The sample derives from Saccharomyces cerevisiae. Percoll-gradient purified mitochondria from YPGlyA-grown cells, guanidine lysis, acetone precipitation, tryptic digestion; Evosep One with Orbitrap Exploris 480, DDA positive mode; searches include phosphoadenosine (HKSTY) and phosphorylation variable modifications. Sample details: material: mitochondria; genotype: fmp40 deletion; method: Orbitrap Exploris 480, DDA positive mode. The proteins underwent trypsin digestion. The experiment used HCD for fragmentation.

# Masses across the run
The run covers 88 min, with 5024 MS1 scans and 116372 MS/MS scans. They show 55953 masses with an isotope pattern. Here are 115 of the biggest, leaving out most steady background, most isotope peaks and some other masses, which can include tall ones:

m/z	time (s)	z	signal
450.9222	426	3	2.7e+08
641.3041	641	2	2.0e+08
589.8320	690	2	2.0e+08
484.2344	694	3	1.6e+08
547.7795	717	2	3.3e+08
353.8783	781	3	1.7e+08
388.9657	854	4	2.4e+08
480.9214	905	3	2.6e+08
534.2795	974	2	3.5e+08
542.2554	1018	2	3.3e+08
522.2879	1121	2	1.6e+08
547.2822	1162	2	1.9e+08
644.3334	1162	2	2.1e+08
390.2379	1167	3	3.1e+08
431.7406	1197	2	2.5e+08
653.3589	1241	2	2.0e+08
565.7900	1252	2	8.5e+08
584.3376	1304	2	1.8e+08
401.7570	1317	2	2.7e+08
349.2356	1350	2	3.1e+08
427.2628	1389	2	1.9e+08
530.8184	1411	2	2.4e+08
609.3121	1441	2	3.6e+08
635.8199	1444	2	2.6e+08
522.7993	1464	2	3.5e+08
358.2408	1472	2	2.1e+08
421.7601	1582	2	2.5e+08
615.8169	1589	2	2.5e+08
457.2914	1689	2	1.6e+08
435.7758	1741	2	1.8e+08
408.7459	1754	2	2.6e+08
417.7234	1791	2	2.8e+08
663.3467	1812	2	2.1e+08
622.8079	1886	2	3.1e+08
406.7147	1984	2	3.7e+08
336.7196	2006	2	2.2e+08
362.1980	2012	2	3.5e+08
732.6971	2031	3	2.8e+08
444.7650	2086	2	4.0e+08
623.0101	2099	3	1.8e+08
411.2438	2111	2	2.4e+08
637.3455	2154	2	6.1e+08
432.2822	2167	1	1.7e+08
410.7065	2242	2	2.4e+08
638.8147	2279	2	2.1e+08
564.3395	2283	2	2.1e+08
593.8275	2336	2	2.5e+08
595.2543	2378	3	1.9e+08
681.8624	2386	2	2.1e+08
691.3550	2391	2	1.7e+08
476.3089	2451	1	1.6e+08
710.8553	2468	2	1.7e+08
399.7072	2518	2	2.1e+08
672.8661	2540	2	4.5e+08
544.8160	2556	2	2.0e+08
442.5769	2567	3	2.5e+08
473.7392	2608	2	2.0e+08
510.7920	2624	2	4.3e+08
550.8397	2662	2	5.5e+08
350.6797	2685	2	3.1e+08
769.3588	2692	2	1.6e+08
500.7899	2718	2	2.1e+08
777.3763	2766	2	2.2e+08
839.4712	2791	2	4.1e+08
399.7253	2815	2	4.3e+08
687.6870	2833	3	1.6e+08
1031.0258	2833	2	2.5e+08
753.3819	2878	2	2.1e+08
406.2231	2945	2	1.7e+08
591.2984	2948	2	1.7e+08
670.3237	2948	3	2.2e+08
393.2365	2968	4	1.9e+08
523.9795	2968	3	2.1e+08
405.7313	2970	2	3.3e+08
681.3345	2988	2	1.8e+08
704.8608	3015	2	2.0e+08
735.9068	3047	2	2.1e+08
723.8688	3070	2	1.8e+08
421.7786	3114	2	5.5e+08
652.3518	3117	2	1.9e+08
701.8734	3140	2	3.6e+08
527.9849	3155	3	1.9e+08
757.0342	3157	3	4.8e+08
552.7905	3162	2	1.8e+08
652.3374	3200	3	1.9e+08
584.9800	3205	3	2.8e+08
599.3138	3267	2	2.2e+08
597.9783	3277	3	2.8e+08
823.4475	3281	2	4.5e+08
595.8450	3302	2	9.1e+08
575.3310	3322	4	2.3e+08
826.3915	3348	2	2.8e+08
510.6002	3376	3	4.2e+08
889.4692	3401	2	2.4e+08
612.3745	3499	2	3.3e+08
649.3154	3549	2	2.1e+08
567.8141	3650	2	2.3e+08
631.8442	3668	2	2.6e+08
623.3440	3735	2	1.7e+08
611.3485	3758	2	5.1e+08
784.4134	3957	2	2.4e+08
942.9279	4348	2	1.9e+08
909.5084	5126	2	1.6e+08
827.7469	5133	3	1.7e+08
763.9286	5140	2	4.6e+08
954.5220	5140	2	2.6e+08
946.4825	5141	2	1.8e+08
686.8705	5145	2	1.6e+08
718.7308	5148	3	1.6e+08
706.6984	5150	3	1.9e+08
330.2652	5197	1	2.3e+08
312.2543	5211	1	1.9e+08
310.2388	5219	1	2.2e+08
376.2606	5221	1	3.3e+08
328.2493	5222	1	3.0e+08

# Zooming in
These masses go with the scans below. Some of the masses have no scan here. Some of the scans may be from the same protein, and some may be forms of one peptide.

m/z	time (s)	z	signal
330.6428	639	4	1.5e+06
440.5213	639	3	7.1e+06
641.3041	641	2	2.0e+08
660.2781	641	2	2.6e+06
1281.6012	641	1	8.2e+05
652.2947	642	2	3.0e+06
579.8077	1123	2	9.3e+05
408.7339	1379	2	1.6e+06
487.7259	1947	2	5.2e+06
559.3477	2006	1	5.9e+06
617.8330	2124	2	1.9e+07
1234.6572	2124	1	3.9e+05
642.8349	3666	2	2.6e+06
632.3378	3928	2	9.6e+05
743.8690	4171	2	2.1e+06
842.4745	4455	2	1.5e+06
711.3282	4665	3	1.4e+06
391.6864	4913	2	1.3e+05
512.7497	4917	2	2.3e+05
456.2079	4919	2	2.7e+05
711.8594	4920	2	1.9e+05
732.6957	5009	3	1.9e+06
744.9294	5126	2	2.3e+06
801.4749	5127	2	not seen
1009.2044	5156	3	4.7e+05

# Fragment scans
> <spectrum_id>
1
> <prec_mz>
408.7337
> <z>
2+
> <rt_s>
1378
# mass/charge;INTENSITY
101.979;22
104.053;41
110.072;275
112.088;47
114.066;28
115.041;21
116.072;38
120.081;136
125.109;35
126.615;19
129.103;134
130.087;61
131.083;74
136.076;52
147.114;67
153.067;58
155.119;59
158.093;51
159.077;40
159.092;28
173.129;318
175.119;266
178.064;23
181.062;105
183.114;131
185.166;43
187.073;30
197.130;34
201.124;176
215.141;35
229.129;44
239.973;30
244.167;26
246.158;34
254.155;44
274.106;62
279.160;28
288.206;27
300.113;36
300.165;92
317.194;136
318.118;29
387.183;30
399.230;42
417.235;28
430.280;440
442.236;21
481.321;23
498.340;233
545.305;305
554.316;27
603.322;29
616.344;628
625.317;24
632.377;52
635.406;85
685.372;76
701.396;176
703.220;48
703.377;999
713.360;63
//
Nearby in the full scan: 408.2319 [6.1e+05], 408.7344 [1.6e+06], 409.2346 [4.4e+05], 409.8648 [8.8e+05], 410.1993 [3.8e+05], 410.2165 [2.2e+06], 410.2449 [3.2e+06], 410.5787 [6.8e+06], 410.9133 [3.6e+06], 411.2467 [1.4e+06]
Interpreted peaks: y1 +R (175.119); y2 +A (246.158); y3 +A (317.194); y4 +L (430.280); y5 +D (545.305); y6 +A (616.344); y7 +S (703.377); b2 +LS (201.124); y1-NH3 (158.093); y2-NH3 (229.129); y3-NH3 (300.165); b2-H2O (183.114); a2 (173.129); a3 (244.167); int SA-CO (131.083); int SA (159.077); int AD (187.073); int SAD (274.106); Imm-R-NH3 (112.088)
Best candidate: LSADLAAR
Confidence in the match: 99%
Close rivals: n/a

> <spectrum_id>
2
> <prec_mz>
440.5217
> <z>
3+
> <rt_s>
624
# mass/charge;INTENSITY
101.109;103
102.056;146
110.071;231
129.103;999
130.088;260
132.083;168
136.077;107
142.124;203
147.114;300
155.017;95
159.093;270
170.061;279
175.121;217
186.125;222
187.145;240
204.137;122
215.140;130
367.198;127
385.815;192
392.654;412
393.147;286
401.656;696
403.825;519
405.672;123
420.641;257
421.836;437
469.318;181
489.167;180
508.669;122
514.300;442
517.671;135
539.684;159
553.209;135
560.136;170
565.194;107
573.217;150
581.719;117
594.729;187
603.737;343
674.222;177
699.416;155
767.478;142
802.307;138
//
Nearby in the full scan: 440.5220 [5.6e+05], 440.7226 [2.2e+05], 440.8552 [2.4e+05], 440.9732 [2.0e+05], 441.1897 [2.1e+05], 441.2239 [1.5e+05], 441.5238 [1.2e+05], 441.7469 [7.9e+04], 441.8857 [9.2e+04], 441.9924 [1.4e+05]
Interpreted peaks: y1 +K (147.114); y2 +G (204.137); y3 +Y (367.198); y7 (802.307); y7²⁺ (401.656); y10²⁺ +STD (553.209); y11²⁺ +T (603.737); b2 +IT (215.140); y1-H2O (129.103); y1-NH3 (130.088); y2-H2O (186.125); y7-H2O²⁺ (392.654); y7-NH3²⁺ (393.147); y11-H2O²⁺ (594.729); a2 (187.145); Imm-K (101.109); Imm-Y (136.077)
Best candidate: ITSTDPNADYGK, carrying a calcium ion in place of two protons (+37.947 Da) at an undetermined site
Confidence in the match: 90%
Close rivals: n/a

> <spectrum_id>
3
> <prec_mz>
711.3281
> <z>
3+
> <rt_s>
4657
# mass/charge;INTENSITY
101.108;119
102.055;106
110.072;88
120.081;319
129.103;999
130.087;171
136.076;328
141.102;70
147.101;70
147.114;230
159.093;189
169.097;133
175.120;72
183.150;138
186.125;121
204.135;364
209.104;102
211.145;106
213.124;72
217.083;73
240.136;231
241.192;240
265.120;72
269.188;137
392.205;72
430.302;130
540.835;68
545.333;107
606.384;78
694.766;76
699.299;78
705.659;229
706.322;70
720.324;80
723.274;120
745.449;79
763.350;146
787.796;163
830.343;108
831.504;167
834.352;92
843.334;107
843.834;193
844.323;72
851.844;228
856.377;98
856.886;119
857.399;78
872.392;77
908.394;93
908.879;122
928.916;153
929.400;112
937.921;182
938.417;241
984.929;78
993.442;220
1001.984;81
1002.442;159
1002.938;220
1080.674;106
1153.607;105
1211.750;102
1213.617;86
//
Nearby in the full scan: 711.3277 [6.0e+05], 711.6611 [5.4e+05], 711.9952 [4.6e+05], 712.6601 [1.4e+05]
Interpreted peaks: y1 +K (147.114); y2 +G (204.135); y4 +LL (430.302); y5 +D (545.333); y7 +SL (745.449); y13²⁺ (763.350); y14²⁺ +W (856.377); y15²⁺ +Y (937.921); y16²⁺ +E (1002.442); b6 (857.399); b13²⁺ (851.844); b14²⁺ +L (908.394); b16²⁺ +LG (993.442); y1-H2O (129.103); y1-NH3 (130.087); y2-H2O (186.125); y15-H2O²⁺ (928.916); y15-NH3²⁺ (929.400); b2-H2O (240.136); b13-NH3²⁺ (843.334); b16-NH3²⁺ (984.929); a1 (101.108); prec-NH3³⁺ (705.659); int YT (265.120); Imm-E (102.055); Imm-F (120.081); Imm-Y (136.076); Imm-W (159.093); b13-NH3²⁺ isotope (843.834); y14²⁺ isotope (856.886); y15²⁺ isotope (938.417); y16²⁺ isotope (1002.938)
Best candidate: KEYWSYTFEDSLDLLGK plus a potassium ion in place of a proton (+37.956 Da), site not determined
Confidence in the match: 90%
Close rivals: n/a

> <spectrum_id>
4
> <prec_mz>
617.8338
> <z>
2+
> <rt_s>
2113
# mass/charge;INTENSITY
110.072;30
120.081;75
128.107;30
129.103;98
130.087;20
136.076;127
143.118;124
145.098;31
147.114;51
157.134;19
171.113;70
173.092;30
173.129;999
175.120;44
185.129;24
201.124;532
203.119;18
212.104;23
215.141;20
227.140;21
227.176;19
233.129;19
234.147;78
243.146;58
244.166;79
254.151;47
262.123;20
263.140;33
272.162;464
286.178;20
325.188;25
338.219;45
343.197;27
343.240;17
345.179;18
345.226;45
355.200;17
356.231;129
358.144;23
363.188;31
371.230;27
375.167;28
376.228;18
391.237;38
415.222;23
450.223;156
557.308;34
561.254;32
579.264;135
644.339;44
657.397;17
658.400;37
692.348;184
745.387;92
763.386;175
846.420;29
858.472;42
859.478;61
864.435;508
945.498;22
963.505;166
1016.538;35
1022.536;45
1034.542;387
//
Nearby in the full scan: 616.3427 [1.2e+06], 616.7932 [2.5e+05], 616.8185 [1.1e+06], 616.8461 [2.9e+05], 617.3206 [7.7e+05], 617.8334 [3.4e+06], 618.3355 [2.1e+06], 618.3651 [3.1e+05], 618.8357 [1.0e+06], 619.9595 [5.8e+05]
Interpreted peaks: y1 +K (147.114); y2 +S (234.147); y3 +E (363.188); y4 +S (450.223); y5 +E (579.264); y6 +L (692.348); y7 +A (763.386); y8 +T (864.435); y9 +V (963.505); y10 +A (1034.542); b2 +SI (201.124); b3 +A (272.162); b4 +V (371.230); y1-H2O (129.103); y1-NH3 (130.087); y3-H2O (345.179); y5-H2O (561.254); y8-H2O (846.420); y9-H2O (945.498); y10-H2O (1016.538); b3-H2O (254.151); a2 (173.129); a3 (244.166); int AV-CO (143.118); int TA-CO (145.098); int IA-CO (157.134); int AV (171.113); int TA (173.092); int IA (185.129); int TAL (286.178); int AVTA (343.197); int TALE (415.222)
Best candidate: SIAVTALESESK
Confidence in the match: 99%
Close rivals: n/a

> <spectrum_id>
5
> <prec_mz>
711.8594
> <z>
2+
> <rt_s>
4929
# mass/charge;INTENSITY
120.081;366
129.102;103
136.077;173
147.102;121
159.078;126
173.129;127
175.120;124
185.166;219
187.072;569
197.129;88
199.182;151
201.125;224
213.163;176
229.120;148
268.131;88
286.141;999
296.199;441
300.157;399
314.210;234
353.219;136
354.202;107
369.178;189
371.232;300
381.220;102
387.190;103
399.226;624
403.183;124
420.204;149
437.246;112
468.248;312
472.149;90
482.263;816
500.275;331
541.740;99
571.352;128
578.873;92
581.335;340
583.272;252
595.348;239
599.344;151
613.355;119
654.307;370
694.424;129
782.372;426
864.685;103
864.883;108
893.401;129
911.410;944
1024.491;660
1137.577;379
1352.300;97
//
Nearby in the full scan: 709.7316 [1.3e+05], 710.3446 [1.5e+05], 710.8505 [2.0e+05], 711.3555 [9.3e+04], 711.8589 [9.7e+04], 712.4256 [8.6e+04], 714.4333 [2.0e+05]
Interpreted peaks: y1 +R (175.120); y4 +GGM (420.204); y5 +Y (583.272); y6 +A (654.307); y7 +Q (782.372); y8 +E (911.410); y9 +L (1024.491); y10 +L (1137.577); b2 +GE (187.072); b3 +V (286.141); b4 +L (399.226); y8-H2O (893.401); b3-H2O (268.131); b4-H2O (381.220); a2 (159.078); a4 (371.232); int VL-CO (185.166); int EV-CO (201.125); int VL (213.163); int EV (229.120); Imm-Y (136.077)
Best candidate: GEVLLEQAYGGMR
Confidence in the match: 99%
Close rivals: n/a

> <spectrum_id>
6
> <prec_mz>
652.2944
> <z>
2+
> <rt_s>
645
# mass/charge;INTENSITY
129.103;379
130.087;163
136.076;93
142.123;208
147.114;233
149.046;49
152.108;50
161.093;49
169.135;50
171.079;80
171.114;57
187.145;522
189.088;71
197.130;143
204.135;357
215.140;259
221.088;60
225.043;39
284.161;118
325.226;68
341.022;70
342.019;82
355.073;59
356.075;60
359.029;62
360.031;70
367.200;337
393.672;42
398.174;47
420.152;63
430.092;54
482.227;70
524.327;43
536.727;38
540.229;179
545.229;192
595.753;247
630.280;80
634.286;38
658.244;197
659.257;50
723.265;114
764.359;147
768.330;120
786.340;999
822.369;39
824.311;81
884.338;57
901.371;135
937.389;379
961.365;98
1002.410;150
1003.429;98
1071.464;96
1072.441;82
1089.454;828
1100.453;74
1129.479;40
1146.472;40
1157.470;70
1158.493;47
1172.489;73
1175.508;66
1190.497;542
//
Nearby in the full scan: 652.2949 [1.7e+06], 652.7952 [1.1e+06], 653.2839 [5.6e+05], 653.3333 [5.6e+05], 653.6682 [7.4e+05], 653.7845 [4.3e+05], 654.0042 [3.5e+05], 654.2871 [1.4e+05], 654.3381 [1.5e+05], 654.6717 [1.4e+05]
Compared with scan 2, the neutral mass is about 15.97 Da lighter. Recurring here: scan 2's b2, y1, y2 and y3. Moved by the same mass, divided by the ion's charge: that scan's y10²⁺ to 545.229, y11²⁺ to 595.753.
Interpreted peaks: y1 +K (147.114); y2 +G (204.135); y3 +Y (367.200); y4 +D (482.227); y7 +PNA (764.359); y8 +D[+21.9819] (901.371); y9 +T (1002.410); y10 +S (1089.454); y10²⁺ (545.229); y11 +T (1190.497); y11²⁺ (595.753); b2 +IT (215.140); b5 +STD[+21.9819] (540.229); b8 +PNA (822.369); b9 +D (937.389); b10 +Y (1100.453); b11 +G (1157.470); y1-H2O (129.103); y1-NH3 (130.087); y8-NH3 (884.338); y11-H2O (1172.489); b2-H2O (197.130); b3-H2O (284.161); a2 (187.145); a11 (1129.479); int TS-CO (161.093); int TS-H2O (171.079); int TS (189.088); int D[+21.9819]PNA (420.152); Imm-Y (136.076)
Best candidate: ITSTDPNADYGK with a sodium ion in place of a proton (+21.982 Da) (unlocalised)
Confidence in the match: 90%
Close rivals: n/a

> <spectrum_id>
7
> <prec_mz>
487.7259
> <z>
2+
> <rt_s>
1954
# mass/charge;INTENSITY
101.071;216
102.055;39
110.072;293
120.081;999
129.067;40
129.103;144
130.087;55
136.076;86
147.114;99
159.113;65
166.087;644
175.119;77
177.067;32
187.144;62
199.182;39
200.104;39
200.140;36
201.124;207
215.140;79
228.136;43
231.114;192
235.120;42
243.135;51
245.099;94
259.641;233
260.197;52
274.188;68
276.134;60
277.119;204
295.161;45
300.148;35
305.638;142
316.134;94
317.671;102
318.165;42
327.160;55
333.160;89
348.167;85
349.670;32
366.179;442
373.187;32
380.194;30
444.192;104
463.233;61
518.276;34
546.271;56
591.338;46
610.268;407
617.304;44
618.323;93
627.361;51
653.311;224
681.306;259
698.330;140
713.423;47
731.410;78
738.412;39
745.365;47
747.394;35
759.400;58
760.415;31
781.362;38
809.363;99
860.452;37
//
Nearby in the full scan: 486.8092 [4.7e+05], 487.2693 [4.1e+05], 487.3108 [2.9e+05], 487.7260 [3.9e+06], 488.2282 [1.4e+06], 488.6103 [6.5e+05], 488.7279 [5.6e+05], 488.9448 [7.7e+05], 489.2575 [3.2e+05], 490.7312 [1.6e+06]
Interpreted peaks: y1 +F (166.087); b3 +DLH (366.179); b4 +P (463.233); b5 +M[+15.9949] (610.268); b5²⁺ (305.638); b6 +A (681.306); b7 +Q (809.363); y2-H2O (276.134); y2-NH3 (277.119); b3-H2O (348.167); b5-CH4SO (546.271); b6-CH4SO (617.304); b7-CH4SO (745.365); a2 (201.124); a6 (653.311); int AQ (200.104); int HP (235.120); int PM[+15.9949]A (316.134); int PM[+15.9949]AQ (444.192); Imm-Q (101.071); Imm-H (110.072); Imm-F (120.081)
Best candidate: DLHPM[+15.9949]AQF
Confidence in the match: 98%
Close rivals: n/a

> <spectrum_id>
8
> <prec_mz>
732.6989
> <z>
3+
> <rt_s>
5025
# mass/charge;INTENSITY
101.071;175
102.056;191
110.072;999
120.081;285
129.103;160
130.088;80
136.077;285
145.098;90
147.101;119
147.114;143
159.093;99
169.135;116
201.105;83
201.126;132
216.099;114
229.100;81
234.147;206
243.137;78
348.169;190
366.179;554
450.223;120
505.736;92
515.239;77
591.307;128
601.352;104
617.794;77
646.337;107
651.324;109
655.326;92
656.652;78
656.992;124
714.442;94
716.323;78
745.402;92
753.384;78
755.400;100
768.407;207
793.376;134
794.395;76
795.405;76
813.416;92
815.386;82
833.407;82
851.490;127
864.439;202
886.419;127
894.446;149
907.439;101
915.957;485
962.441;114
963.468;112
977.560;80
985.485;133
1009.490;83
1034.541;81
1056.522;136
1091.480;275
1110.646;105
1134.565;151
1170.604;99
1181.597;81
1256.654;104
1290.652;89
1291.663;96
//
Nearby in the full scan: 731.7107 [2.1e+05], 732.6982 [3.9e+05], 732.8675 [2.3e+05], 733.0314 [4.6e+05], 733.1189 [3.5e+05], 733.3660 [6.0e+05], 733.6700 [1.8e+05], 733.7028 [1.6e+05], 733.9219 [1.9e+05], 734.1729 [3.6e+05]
Interpreted peaks: y1 +K (147.114); y2 +S (234.147); y4 +SE (450.223); y8 (886.419); y9 +V (985.485); y10 +A (1056.522); y12 +SI (1256.654); y17²⁺ (915.957); b3 +DLH (366.179); b7 (793.376); y1-H2O (129.103); y1-NH3 (130.088); y17-NH3²⁺ (907.439); b3-H2O (348.169); b9-NH3²⁺ (505.736); a2 (201.126); int PM (229.100); Imm-Q (101.071); Imm-E (102.056); Imm-H (110.072); Imm-F (120.081)
Best candidate: DLHPMAQFSIAVTALESESK + a sodium ion in place of a proton (+21.982 Da) (site open)
Confidence in the match: 40%
Close rivals: n/a

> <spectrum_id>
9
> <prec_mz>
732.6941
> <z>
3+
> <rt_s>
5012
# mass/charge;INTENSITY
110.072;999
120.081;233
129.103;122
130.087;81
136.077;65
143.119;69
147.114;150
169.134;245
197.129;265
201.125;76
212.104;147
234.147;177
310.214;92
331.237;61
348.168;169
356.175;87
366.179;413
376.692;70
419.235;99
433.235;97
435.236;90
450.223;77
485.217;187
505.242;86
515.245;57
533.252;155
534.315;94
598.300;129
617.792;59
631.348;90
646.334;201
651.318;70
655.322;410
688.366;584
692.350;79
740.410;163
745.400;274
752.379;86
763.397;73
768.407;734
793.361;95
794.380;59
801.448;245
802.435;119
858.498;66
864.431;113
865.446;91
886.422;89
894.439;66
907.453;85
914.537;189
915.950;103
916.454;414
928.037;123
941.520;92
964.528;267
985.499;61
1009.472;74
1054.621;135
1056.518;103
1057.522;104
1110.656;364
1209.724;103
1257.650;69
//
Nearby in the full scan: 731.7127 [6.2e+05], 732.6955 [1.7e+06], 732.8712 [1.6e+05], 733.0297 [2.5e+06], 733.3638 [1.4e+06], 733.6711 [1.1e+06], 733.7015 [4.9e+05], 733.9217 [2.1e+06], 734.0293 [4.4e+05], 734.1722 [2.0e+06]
Interpreted peaks: no assignments
Best candidate: no confident match

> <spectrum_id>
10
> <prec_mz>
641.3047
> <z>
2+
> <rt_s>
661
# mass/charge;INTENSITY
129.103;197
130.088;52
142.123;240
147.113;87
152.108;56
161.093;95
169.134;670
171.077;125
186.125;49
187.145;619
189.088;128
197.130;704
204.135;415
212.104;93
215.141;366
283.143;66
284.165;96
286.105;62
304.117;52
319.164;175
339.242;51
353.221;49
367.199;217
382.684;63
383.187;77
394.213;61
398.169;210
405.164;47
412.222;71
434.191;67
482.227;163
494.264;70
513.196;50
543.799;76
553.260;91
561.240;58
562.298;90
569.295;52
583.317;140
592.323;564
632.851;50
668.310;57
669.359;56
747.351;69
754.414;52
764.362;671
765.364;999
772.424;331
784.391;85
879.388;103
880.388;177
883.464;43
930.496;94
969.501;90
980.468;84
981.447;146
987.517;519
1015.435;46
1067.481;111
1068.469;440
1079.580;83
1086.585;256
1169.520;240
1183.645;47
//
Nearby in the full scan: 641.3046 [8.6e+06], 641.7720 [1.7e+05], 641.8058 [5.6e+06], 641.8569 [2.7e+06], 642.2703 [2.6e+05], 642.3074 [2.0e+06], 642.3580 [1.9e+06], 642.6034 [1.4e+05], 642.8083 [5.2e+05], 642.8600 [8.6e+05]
Compared with scan 6, the neutral mass is about 21.98 Da lighter. Shared peaks include scan 6's b2, y1, y2, y3, y4 and y7. Shifted by that mass: scan 6's y8 to 879.388.
Interpreted peaks: y1 +K (147.113); y2 +G (204.135); y3 +Y (367.199); y4 +D (482.227); y5 +A (553.260); y7 +PN (764.362); y7²⁺ (382.684); y8 +D (879.388); b2 +IT (215.141); y1-H2O (129.103); y1-NH3 (130.088); y2-H2O (186.125); b2-H2O (197.130); b3-H2O (284.165); a2 (187.145); int PNA (283.143); int STD-H2O (286.105); int STD (304.117); int DPNA (398.169); int TSTD (405.164)
Best candidate: ITSTDPNADYGK
Confidence in the match: 99%
Close rivals: n/a

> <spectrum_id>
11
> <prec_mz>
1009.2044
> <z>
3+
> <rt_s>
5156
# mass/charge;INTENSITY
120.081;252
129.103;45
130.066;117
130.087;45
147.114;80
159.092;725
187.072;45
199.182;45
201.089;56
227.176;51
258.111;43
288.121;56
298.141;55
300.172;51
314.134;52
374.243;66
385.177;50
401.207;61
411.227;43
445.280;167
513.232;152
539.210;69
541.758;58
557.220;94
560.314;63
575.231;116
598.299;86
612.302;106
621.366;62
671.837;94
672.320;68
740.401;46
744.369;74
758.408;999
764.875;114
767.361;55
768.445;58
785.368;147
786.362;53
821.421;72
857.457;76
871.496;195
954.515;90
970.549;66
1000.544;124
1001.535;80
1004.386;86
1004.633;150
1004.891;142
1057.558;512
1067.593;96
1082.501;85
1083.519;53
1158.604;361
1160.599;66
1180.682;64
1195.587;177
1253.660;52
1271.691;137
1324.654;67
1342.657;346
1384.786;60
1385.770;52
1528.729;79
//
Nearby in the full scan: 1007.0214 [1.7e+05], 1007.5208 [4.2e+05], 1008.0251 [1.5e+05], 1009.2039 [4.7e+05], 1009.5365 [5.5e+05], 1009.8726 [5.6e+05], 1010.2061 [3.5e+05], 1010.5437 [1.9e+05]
Interpreted peaks: y1 +K (147.114); y3 +QV (374.243); y4 +A (445.280); y5 +D (560.314); y7 +PT (758.408); y8 +I (871.496); y9 +E (1000.544); y10 +G (1057.558); y11 +T (1158.604); y12 +L (1271.691); y13 +L (1384.786); b2 +AE (201.089); b3 +G (258.111); b6 +STE (575.231); b8 +PL (785.368); b11 +PEA (1082.501); b12 +L (1195.587); b13 +F (1342.657); b14 +W (1528.729); y1-H2O (129.103); y1-NH3 (130.087); y7-H2O (740.401); y12-H2O (1253.660); b6-H2O (557.220); b8-H2O (767.361); b13-H2O (1324.654); int EG (187.072); int LL-CO (199.182); int LL (227.176); int TGE (288.121); int PEA (298.141); int WL (300.172); int PTD (314.134); int PTDA (385.177); int LTGE (401.207); int LPEA (411.227); int PTDAQ (513.232); int PTDAQV (612.302); int PLPEAL (621.366); Imm-F (120.081); Imm-W (159.092)
Best candidate: AEGSTEPLPEALFWLLLTGEIPTDAQVK
Confidence in the match: 99%
Close rivals: n/a

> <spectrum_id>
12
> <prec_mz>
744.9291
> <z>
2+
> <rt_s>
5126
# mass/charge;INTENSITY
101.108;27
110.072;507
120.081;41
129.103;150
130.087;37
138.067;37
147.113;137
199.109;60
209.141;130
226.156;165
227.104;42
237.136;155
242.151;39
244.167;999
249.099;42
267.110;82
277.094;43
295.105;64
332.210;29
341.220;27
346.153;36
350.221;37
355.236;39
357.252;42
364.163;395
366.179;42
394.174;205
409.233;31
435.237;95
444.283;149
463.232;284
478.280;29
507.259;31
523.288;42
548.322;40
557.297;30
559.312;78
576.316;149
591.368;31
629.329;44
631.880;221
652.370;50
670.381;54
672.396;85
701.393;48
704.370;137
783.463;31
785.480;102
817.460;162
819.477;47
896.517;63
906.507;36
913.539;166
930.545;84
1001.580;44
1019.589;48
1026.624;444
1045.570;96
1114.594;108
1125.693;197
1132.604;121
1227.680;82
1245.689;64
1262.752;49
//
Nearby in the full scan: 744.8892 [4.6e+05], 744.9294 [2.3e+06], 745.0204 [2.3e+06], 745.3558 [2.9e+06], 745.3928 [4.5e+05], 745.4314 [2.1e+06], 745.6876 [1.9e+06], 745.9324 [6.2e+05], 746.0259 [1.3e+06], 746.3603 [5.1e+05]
Interpreted peaks: y1 +K (147.113); y2 +P (244.167); y3 +L (357.252); y4 +S (444.283); y5 +D (559.312); y6 +L (672.396); y7 +L (785.480); y8 +Q (913.539); y9 +I (1026.624); y10 +V (1125.693); y11 +H (1262.752); y11²⁺ (631.880); b2 +PE (227.104); b3 +H (364.163); b4 +V (463.232); b5 +I (576.316); b6 +Q (704.370); b7 +L (817.460); b7²⁺ (409.233); b8 +L (930.545); b9 +D (1045.570); b9²⁺ (523.288); b10 +S (1132.604); b11 +L (1245.689); y1-H2O (129.103); y1-NH3 (130.087); y2-H2O (226.156); y8-NH3 (896.517); b3-H2O (346.153); b10-H2O (1114.594); b11-H2O (1227.680); a2 (199.109); a4 (435.237); a5 (548.322); int HV-CO (209.141); int HV (237.136); int IQ (242.151); int EH-H2O (249.099); int EH (267.110); int VIQ (341.220); int HVI (350.221); int IQL (355.236); int EHV (366.179); int HVIQ (478.280); Imm-K (101.108); Imm-H (110.072)
Best candidate: PEHVIQLLDSLPK
Confidence in the match: 99%
Close rivals: n/a

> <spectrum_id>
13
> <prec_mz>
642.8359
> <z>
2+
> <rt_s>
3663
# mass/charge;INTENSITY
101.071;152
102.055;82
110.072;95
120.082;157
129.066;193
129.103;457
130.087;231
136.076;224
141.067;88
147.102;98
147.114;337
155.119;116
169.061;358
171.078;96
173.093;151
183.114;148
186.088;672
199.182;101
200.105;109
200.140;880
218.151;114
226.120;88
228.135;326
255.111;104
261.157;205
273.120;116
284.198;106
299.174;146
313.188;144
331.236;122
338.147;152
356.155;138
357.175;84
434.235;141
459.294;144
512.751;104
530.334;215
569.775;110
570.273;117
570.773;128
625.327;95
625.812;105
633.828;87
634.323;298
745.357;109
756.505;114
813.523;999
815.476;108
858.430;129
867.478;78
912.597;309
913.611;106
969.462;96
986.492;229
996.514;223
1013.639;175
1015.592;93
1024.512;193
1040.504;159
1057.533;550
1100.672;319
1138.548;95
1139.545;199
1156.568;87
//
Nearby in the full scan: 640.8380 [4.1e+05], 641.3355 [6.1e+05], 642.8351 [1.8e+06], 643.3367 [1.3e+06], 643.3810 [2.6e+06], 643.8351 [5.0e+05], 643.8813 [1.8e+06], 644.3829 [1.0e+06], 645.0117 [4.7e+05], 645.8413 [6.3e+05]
Interpreted peaks: y1 +K (147.114); y2 +N (261.157); y6 (745.357); y7 +L (858.430); y8 +Q (986.492); y9 +A (1057.533); b2 +NL (228.135); b3 +A (299.174); b9 (1024.512); b10 +N (1138.548); y1-H2O (129.103); y1-NH3 (130.087); y8-NH3 (969.462); y9-NH3 (1040.504); a2 (200.140); a9 (996.514); prec-H2O²⁺ (633.828); prec-NH3²⁺ (634.323); int LLG (284.198); int LAQ (313.188); Imm-Q (101.071); Imm-Y (136.076)
Best candidate: NLAQLLGYENK + a sodium ion in place of a proton (+21.982 Da) (site open)
Confidence in the match: 90%
Close rivals: n/a

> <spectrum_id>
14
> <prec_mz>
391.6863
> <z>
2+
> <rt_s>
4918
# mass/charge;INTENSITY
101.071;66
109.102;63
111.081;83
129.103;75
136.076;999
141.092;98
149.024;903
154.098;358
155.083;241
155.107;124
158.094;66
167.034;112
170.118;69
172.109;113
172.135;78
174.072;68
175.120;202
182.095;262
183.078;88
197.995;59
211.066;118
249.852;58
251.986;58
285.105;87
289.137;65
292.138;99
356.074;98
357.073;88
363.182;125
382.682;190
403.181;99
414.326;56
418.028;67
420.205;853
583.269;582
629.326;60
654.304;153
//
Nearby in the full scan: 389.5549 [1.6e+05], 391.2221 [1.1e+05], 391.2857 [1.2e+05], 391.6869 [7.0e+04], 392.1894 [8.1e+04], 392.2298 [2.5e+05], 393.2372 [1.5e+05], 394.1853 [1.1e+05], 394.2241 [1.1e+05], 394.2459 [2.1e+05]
Relative to scan 5, the neutral mass is about 640.35 Da lighter. The peaks in common include scan 5's y1, y4, y5 and y6.
Interpreted peaks: y1 +R (175.120); y3 +GM (363.182); y4 +G (420.205); y5 +Y (583.269); y5²⁺ (292.138); y6 +A (654.304); y1-NH3 (158.094); y2-NH3 (289.137); y4-NH3 (403.181); b2-H2O (182.095); b2-NH3 (183.078); a1 (101.071); a2 (172.109); prec-H2O²⁺ (382.682); Imm-Y (136.076)
Best candidate: QAYGGMR
Confidence in the match: 99%
Close rivals: n/a

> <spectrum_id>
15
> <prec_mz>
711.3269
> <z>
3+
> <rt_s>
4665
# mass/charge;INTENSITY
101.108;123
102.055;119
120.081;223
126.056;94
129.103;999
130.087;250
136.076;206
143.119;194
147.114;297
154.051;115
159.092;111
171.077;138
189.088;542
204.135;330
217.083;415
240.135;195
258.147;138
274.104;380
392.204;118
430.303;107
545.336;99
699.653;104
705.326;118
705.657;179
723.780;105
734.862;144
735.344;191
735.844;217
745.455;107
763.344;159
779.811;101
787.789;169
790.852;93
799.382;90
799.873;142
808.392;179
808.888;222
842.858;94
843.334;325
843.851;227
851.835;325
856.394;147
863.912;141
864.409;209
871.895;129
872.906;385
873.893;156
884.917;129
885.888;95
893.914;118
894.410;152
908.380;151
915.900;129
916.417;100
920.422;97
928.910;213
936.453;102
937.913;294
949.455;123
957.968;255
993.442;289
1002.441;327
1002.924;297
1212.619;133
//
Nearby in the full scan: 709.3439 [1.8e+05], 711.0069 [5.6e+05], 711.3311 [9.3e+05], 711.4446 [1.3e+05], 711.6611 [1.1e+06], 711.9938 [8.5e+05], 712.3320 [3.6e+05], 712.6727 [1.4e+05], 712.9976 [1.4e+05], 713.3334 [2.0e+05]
The same precursor as scan 3 and at about the same time. A modification may sit on another residue here, which would move the fragments between the two sites. Shared peaks include scan 3's y2, y4, y5, y7, y13²⁺, y14²⁺, y15²⁺ and y16²⁺.
Interpreted peaks: y1 +K (147.114); y2 +G (204.135); y4 +LL (430.303); y5 +D (545.336); y7 +SL (745.455); y13²⁺ (763.344); y14²⁺ +W (856.394); y15²⁺ +Y (937.913); y16²⁺ +E (1002.441); b2 +KE (258.147); b13²⁺ (851.835); b14²⁺ +L (908.380); b16²⁺ +LG (993.442); y1-H2O (129.103); y1-NH3 (130.087); y15-H2O²⁺ (928.910); b2-H2O (240.135); b13-NH3²⁺ (843.334); a1 (101.108); prec-H2O³⁺ (705.326); prec-NH3³⁺ (705.657); Imm-E (102.055); Imm-F (120.081); Imm-Y (136.076); Imm-W (159.092)
Best candidate: KEYWSYTFEDSLDLLGK with a calcium ion in place of two protons (+37.947 Da) (unlocalised)
Confidence in the match: 90%
Close rivals: n/a

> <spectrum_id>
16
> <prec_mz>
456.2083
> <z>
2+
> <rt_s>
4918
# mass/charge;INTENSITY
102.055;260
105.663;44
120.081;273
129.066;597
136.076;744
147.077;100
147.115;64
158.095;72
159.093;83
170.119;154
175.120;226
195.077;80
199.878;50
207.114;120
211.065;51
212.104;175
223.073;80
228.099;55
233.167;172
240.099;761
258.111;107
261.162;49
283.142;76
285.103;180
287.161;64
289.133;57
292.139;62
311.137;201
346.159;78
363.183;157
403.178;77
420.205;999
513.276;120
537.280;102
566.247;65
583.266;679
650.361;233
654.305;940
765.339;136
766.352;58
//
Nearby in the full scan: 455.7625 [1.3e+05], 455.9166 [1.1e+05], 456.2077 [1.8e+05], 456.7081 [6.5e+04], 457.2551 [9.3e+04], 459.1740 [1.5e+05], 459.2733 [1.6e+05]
Relative to scan 14, this peptide measures about 129.04 Da heavier. The peaks in common include that scan's y1, y3, y4, y5, y5²⁺ and y6.
Interpreted peaks: y1 +R (175.120); y3 +GM (363.183); y4 +G (420.205); y5 +Y (583.266); y5²⁺ (292.139); y6 +A (654.305); b2 +EQ (258.111); y1-NH3 (158.095); y2-NH3 (289.133); y3-NH3 (346.159); y4-NH3 (403.178); y5-NH3 (566.247); y7-NH3 (765.339); b2-H2O (240.099); b3-H2O (311.137); a1 (102.055); Imm-Y (136.076)
Best candidate: EQAYGGMR
Confidence in the match: 99%
Close rivals: n/a

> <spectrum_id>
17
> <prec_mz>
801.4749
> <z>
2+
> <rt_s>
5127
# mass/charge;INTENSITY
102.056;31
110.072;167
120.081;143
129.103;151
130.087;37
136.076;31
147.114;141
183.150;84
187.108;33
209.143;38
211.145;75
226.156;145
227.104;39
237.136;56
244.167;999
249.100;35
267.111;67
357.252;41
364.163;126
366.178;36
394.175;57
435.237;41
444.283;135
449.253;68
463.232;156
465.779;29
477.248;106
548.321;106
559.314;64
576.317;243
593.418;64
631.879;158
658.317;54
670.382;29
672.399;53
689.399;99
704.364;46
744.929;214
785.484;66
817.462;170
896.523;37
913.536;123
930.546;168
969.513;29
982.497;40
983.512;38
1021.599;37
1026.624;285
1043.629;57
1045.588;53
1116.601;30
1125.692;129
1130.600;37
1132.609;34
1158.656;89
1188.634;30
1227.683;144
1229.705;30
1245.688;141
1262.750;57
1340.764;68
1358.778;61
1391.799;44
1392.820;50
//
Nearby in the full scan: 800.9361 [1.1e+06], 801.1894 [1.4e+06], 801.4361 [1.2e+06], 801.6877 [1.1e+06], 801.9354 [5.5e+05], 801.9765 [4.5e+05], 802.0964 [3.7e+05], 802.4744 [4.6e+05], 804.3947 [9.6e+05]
Relative to scan 12, this peptide measures about 113.09 Da heavier. Shared peaks include that scan's y5, y6, y7, y8, y9, y10, y11 and y11²⁺. Shifted by that mass: scan 12's b3 to 477.248 (b4 here), b4 to 576.317 (b5 here), b5 to 689.399 (b6 here), b6 to 817.462 (b7 here), b7 to 930.546 (b8 here).
Interpreted peaks: y1 +K (147.114); y2 +P (244.167); y3 +L (357.252); y4 +S (444.283); y5 +D (559.314); y6 +L (672.399); y7 +L (785.484); y8 +Q (913.536); y9 +I (1026.624); y10 +V (1125.692); y11 +H (1262.750); y11²⁺ (631.879); y12 +E (1391.799); y13²⁺ +P (744.929); b2 +IP (211.145); b4 +EH (477.248); b5 +V (576.317); b6 +I (689.399); b7 +Q (817.462); b8 +L (930.546); b8²⁺ (465.779); b9 +L (1043.629); b10 +D (1158.656); b11 +S (1245.688); b12 +L (1358.778); y1-H2O (129.103); y1-NH3 (130.087); y2-H2O (226.156); y8-NH3 (896.523); b11-H2O (1227.683); b12-H2O (1340.764); a2 (183.150); a4 (449.253); a5 (548.321); int PE (227.104); int HV (237.136); int EH-H2O (249.100); int EH (267.111); int PEH (364.163); int EHV (366.178); int PEHV (463.232); Imm-E (102.056); Imm-H (110.072)
Best candidate: IPEHVIQLLDSLPK
Confidence in the match: 99%
Close rivals: n/a

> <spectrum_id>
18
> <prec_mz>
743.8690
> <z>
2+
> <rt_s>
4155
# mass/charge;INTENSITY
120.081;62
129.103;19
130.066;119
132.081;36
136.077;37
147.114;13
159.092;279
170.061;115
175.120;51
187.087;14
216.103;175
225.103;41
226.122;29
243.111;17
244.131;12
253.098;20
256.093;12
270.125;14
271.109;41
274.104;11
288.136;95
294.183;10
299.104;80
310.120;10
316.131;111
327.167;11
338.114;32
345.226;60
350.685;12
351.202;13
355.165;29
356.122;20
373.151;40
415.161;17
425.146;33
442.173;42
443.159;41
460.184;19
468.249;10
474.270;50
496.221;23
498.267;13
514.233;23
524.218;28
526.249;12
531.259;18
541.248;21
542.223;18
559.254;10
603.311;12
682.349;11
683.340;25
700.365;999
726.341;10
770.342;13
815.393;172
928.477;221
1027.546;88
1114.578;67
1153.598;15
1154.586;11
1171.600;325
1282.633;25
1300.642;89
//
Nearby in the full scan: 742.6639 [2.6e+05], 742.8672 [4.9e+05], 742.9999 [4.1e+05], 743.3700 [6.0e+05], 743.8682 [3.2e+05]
Interpreted peaks: y1 +R (175.120); y3 +GI (345.226); y4 +E (474.270); y5 +E (603.311); y6 +P (700.365); y6²⁺ (350.685); y7 +D (815.393); y8 +L (928.477); y9 +V (1027.546); y10 +S (1114.578); y11 +G (1171.600); y12 +E (1300.642); b2 +WE (316.131); b3 +G (373.151); b4 +S (460.184); b5 +V (559.254); y6-H2O (682.349); y6-NH3 (683.340); y11-H2O (1153.598); y12-H2O (1282.633); b4-H2O (442.173); b5-H2O (541.248); a2 (288.136); a5 (531.259); int GSV-H2O (226.122); int GSV (244.131); int EGS-H2O (256.093); int EGS (274.104); int PEEGI (526.249); Imm-W (159.092)
Best candidate: WEGSVLDPEEGIR
Confidence in the match: 99%
Close rivals: n/a

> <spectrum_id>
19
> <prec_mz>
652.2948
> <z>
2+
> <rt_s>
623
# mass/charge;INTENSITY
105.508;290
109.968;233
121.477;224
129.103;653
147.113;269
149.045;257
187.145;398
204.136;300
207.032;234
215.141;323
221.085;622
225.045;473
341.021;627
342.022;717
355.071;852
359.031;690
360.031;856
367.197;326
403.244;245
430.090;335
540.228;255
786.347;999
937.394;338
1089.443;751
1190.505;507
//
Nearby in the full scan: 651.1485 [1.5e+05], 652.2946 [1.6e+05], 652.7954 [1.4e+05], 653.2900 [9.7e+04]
The same precursor as scan 6 and at about the same time. A modification may sit on another residue here, which would move the fragments between the two sites. The peaks in common include scan 6's b2, b9, y1, y2, y3, y10 and y11.
Interpreted peaks: y1 +K (147.113); y2 +G (204.136); y3 +Y (367.197); y7 (786.347); y10 +STD (1089.443); y11 +T (1190.505); b2 +IT (215.141); b9 (937.394); y1-H2O (129.103); a2 (187.145)
Best candidate: ITSTDPNADYGK plus a sodium ion in place of a proton (+21.982 Da), site not determined
Confidence in the match: 90%
Close rivals: n/a

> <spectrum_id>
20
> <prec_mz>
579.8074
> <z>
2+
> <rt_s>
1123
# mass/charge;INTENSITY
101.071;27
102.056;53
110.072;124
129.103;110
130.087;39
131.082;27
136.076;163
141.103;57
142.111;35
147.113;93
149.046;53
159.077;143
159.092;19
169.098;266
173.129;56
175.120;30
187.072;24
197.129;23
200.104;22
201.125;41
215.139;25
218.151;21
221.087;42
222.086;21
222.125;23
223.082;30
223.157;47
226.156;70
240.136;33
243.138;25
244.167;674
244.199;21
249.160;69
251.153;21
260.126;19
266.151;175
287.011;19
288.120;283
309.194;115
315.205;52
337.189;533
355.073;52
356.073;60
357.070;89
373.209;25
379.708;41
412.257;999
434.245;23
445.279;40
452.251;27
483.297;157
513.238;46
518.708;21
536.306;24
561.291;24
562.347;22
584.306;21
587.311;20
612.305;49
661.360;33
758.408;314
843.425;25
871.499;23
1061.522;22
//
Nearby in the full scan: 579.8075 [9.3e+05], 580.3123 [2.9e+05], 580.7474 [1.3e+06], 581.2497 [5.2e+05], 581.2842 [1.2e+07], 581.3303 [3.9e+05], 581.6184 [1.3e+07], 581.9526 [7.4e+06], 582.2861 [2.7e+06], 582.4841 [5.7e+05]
Compared with scan 11, this peptide measures about 1866.99 Da lighter. The peaks in common include that scan's y1, y4, y7 and y8.
Interpreted peaks: y1 +K (147.113); y4 +AQV (445.279); y6 +TD (661.360); y7 +P (758.408); y7²⁺ (379.708); y8 +I (871.499); b2 +TG (159.077); b3 +E (288.120); y1-H2O (129.103); y1-NH3 (130.087); a2 (131.082); a3 (260.126); Imm-Q (101.071); Imm-E (102.056)
Best candidate: TGEIPTDAQVK
Confidence in the match: 99%
Close rivals: n/a

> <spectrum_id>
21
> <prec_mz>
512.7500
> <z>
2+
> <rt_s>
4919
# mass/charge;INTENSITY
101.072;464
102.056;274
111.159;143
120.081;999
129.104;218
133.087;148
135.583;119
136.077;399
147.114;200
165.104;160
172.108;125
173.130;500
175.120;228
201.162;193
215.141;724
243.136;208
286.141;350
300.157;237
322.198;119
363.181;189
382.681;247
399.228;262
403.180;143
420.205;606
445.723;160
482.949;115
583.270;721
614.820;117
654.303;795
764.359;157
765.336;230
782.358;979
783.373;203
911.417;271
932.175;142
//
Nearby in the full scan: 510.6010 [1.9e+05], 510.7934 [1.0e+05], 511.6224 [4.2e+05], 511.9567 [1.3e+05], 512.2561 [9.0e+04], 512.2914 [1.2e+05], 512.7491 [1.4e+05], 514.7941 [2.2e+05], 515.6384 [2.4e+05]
Relative to scan 16, this peptide measures about 113.08 Da heavier. The two peak together, so the shorter may have broken off the longer in the ion source. The peaks in common include scan 16's y1, y3, y4, y5 and y6.
Interpreted peaks: y1 +R (175.120); y3 +GM (363.181); y4 +G (420.205); y5 +Y (583.270); y6 +A (654.303); y7 +Q (782.358); y8 +E (911.417); b2 +LE (243.136); y4-NH3 (403.180); y7-NH3 (765.336); a2 (215.141); Imm-Q (101.072); Imm-E (102.056); Imm-Y (136.077)
Best candidate: LEQAYGGMR
Confidence in the match: 99%
Close rivals: n/a

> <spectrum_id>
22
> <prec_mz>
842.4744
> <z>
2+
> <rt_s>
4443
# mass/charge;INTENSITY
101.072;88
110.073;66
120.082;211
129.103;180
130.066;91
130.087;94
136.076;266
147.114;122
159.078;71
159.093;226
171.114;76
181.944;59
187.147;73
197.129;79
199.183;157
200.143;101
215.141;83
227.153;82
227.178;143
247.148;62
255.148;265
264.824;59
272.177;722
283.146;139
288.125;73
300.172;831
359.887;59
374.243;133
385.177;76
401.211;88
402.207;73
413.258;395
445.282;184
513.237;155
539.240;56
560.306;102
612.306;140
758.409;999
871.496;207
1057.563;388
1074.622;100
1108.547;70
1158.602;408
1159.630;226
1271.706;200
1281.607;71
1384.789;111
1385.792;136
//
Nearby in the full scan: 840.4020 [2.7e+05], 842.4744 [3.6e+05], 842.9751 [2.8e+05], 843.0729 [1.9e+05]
Compared with scan 20, the neutral mass is about 525.33 Da heavier. The peaks in common include scan 20's y1, y4, y7 and y8.
Interpreted peaks: y1 +K (147.114); y3 +QV (374.243); y4 +A (445.282); y5 +D (560.306); y7 +PT (758.409); y8 +I (871.496); y10 +GE (1057.563); y11 +T (1158.602); y12 +L (1271.706); y13 +L (1384.789); b2 +WL (300.172); b3 +L (413.258); y1-H2O (129.103); y1-NH3 (130.087); a2 (272.177); int TG (159.078); int LT-CO (187.147); int LT-H2O (197.129); int LL-CO (199.183); int LT (215.141); int LL (227.178); int PTDA (385.177); int PTDAQ (513.237); int PTDAQV (612.306); Imm-Q (101.072); Imm-W (159.093); y13 isotope (1385.792)
Best candidate: WLLLTGEIPTDAQVK
Confidence in the match: 99%
Close rivals: n/a

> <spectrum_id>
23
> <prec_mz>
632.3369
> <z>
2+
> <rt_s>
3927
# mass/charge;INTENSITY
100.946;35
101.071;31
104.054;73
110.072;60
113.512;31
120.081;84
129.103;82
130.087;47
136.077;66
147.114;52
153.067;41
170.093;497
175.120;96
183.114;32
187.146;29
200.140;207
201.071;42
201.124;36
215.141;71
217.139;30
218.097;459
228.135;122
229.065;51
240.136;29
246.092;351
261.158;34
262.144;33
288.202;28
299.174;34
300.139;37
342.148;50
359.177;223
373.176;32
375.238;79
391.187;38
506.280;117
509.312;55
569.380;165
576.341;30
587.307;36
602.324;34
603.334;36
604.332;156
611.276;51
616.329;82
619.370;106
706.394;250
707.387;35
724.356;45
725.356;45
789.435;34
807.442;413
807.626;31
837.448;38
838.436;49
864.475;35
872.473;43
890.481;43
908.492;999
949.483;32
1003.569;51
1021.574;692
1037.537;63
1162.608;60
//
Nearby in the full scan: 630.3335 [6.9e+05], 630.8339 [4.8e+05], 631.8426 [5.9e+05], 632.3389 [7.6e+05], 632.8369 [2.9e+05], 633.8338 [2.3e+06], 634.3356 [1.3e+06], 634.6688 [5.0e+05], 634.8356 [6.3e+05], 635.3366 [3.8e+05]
Against scan 13, this peptide measures about 21.00 Da lighter. The peaks in common include scan 13's b2, b3 and y1. Moved by the same mass: that scan's y6 to 724.356, y7 to 837.448.
Interpreted peaks: y1 +K (147.114); y2 +N[+0.9840] (262.144); y3 +E (391.187); y5 +GY (611.276); y6 +L (724.356); y7 +L (837.448); b2 +NL (228.135); b3 +A (299.174); y1-H2O (129.103); y1-NH3 (130.087); y3-H2O (373.176); a2 (200.140); Imm-Q (101.071); Imm-Y (136.077)
Best candidate: NLAQLLGYEN[+0.9840]K
Confidence in the match: 80%
Close rivals: n/a

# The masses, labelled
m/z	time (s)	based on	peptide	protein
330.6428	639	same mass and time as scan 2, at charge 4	ITSTDPNADYGK and a calcium ion in place of two protons (+37.947 Da), position not fixed by the fragments	CIT1
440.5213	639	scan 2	ITSTDPNADYGK plus a calcium ion in place of two protons (+37.947 Da), site not determined	CIT1
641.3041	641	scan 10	ITSTDPNADYGK	CIT1
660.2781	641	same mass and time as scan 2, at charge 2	ITSTDPNADYGK and a calcium ion in place of two protons (+37.947 Da), position not fixed by the fragments	CIT1
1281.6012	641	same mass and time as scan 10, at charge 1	ITSTDPNADYGK	CIT1
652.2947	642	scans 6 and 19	ITSTDPNADYGK plus a sodium ion in place of a proton (+21.982 Da), site not determined	CIT1
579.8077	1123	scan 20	TGEIPTDAQVK	CIT1
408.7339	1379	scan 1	LSADLAAR	CIT1
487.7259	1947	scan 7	DLHPM[+15.9949]AQF	CIT1 (or a close relative)
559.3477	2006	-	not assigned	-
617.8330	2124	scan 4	SIAVTALESESK	CIT1 (or a close relative)
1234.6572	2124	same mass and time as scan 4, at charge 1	SIAVTALESESK	CIT1 (or a close relative)
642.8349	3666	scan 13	NLAQLLGYENK and a sodium ion in place of a proton (+21.982 Da), position not fixed by the fragments	CIT1
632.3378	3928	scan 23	NLAQLLGYEN[+0.9840]K (uncertain)	CIT1, if the peptide is right
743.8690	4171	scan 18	WEGSVLDPEEGIR	CIT1
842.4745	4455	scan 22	WLLLTGEIPTDAQVK	CIT1
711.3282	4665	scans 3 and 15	KEYWSYTFEDSLDLLGK and a potassium ion in place of a proton (+37.956 Da), position not fixed by the fragments	CIT1
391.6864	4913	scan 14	QAYGGMR	CIT1
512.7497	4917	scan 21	LEQAYGGMR	CIT1
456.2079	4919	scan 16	EQAYGGMR	CIT1
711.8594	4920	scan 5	GEVLLEQAYGGMR	CIT1
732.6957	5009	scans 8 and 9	DLHPMAQFSIAVTALESESK + a sodium ion in place of a proton (+21.982 Da) (site open) (only a guess)	CIT1 (or a close relative), if the peptide is right
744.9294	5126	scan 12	PEHVIQLLDSLPK	CIT1
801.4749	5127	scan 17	IPEHVIQLLDSLPK	CIT1
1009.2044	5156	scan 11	AEGSTEPLPEALFWLLLTGEIPTDAQVK	CIT1

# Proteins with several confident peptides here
- Scans 1, 2, 3, 4, 5, 6, 7, 10, 11, 12, 13, 14, 15, 16, 17, 18, 19, 20, 21 and 22: 16 peptides of Citrate synthase, mitochondrial (CIT1, P00890). These scans cover residues 73-85, 92-104, 120-147, 149-156, 159-192, 204-220 and 238-260 of its 479 residues. 2 of the peptides could also come from a close relative. Scans 8 and 23 may belong here too.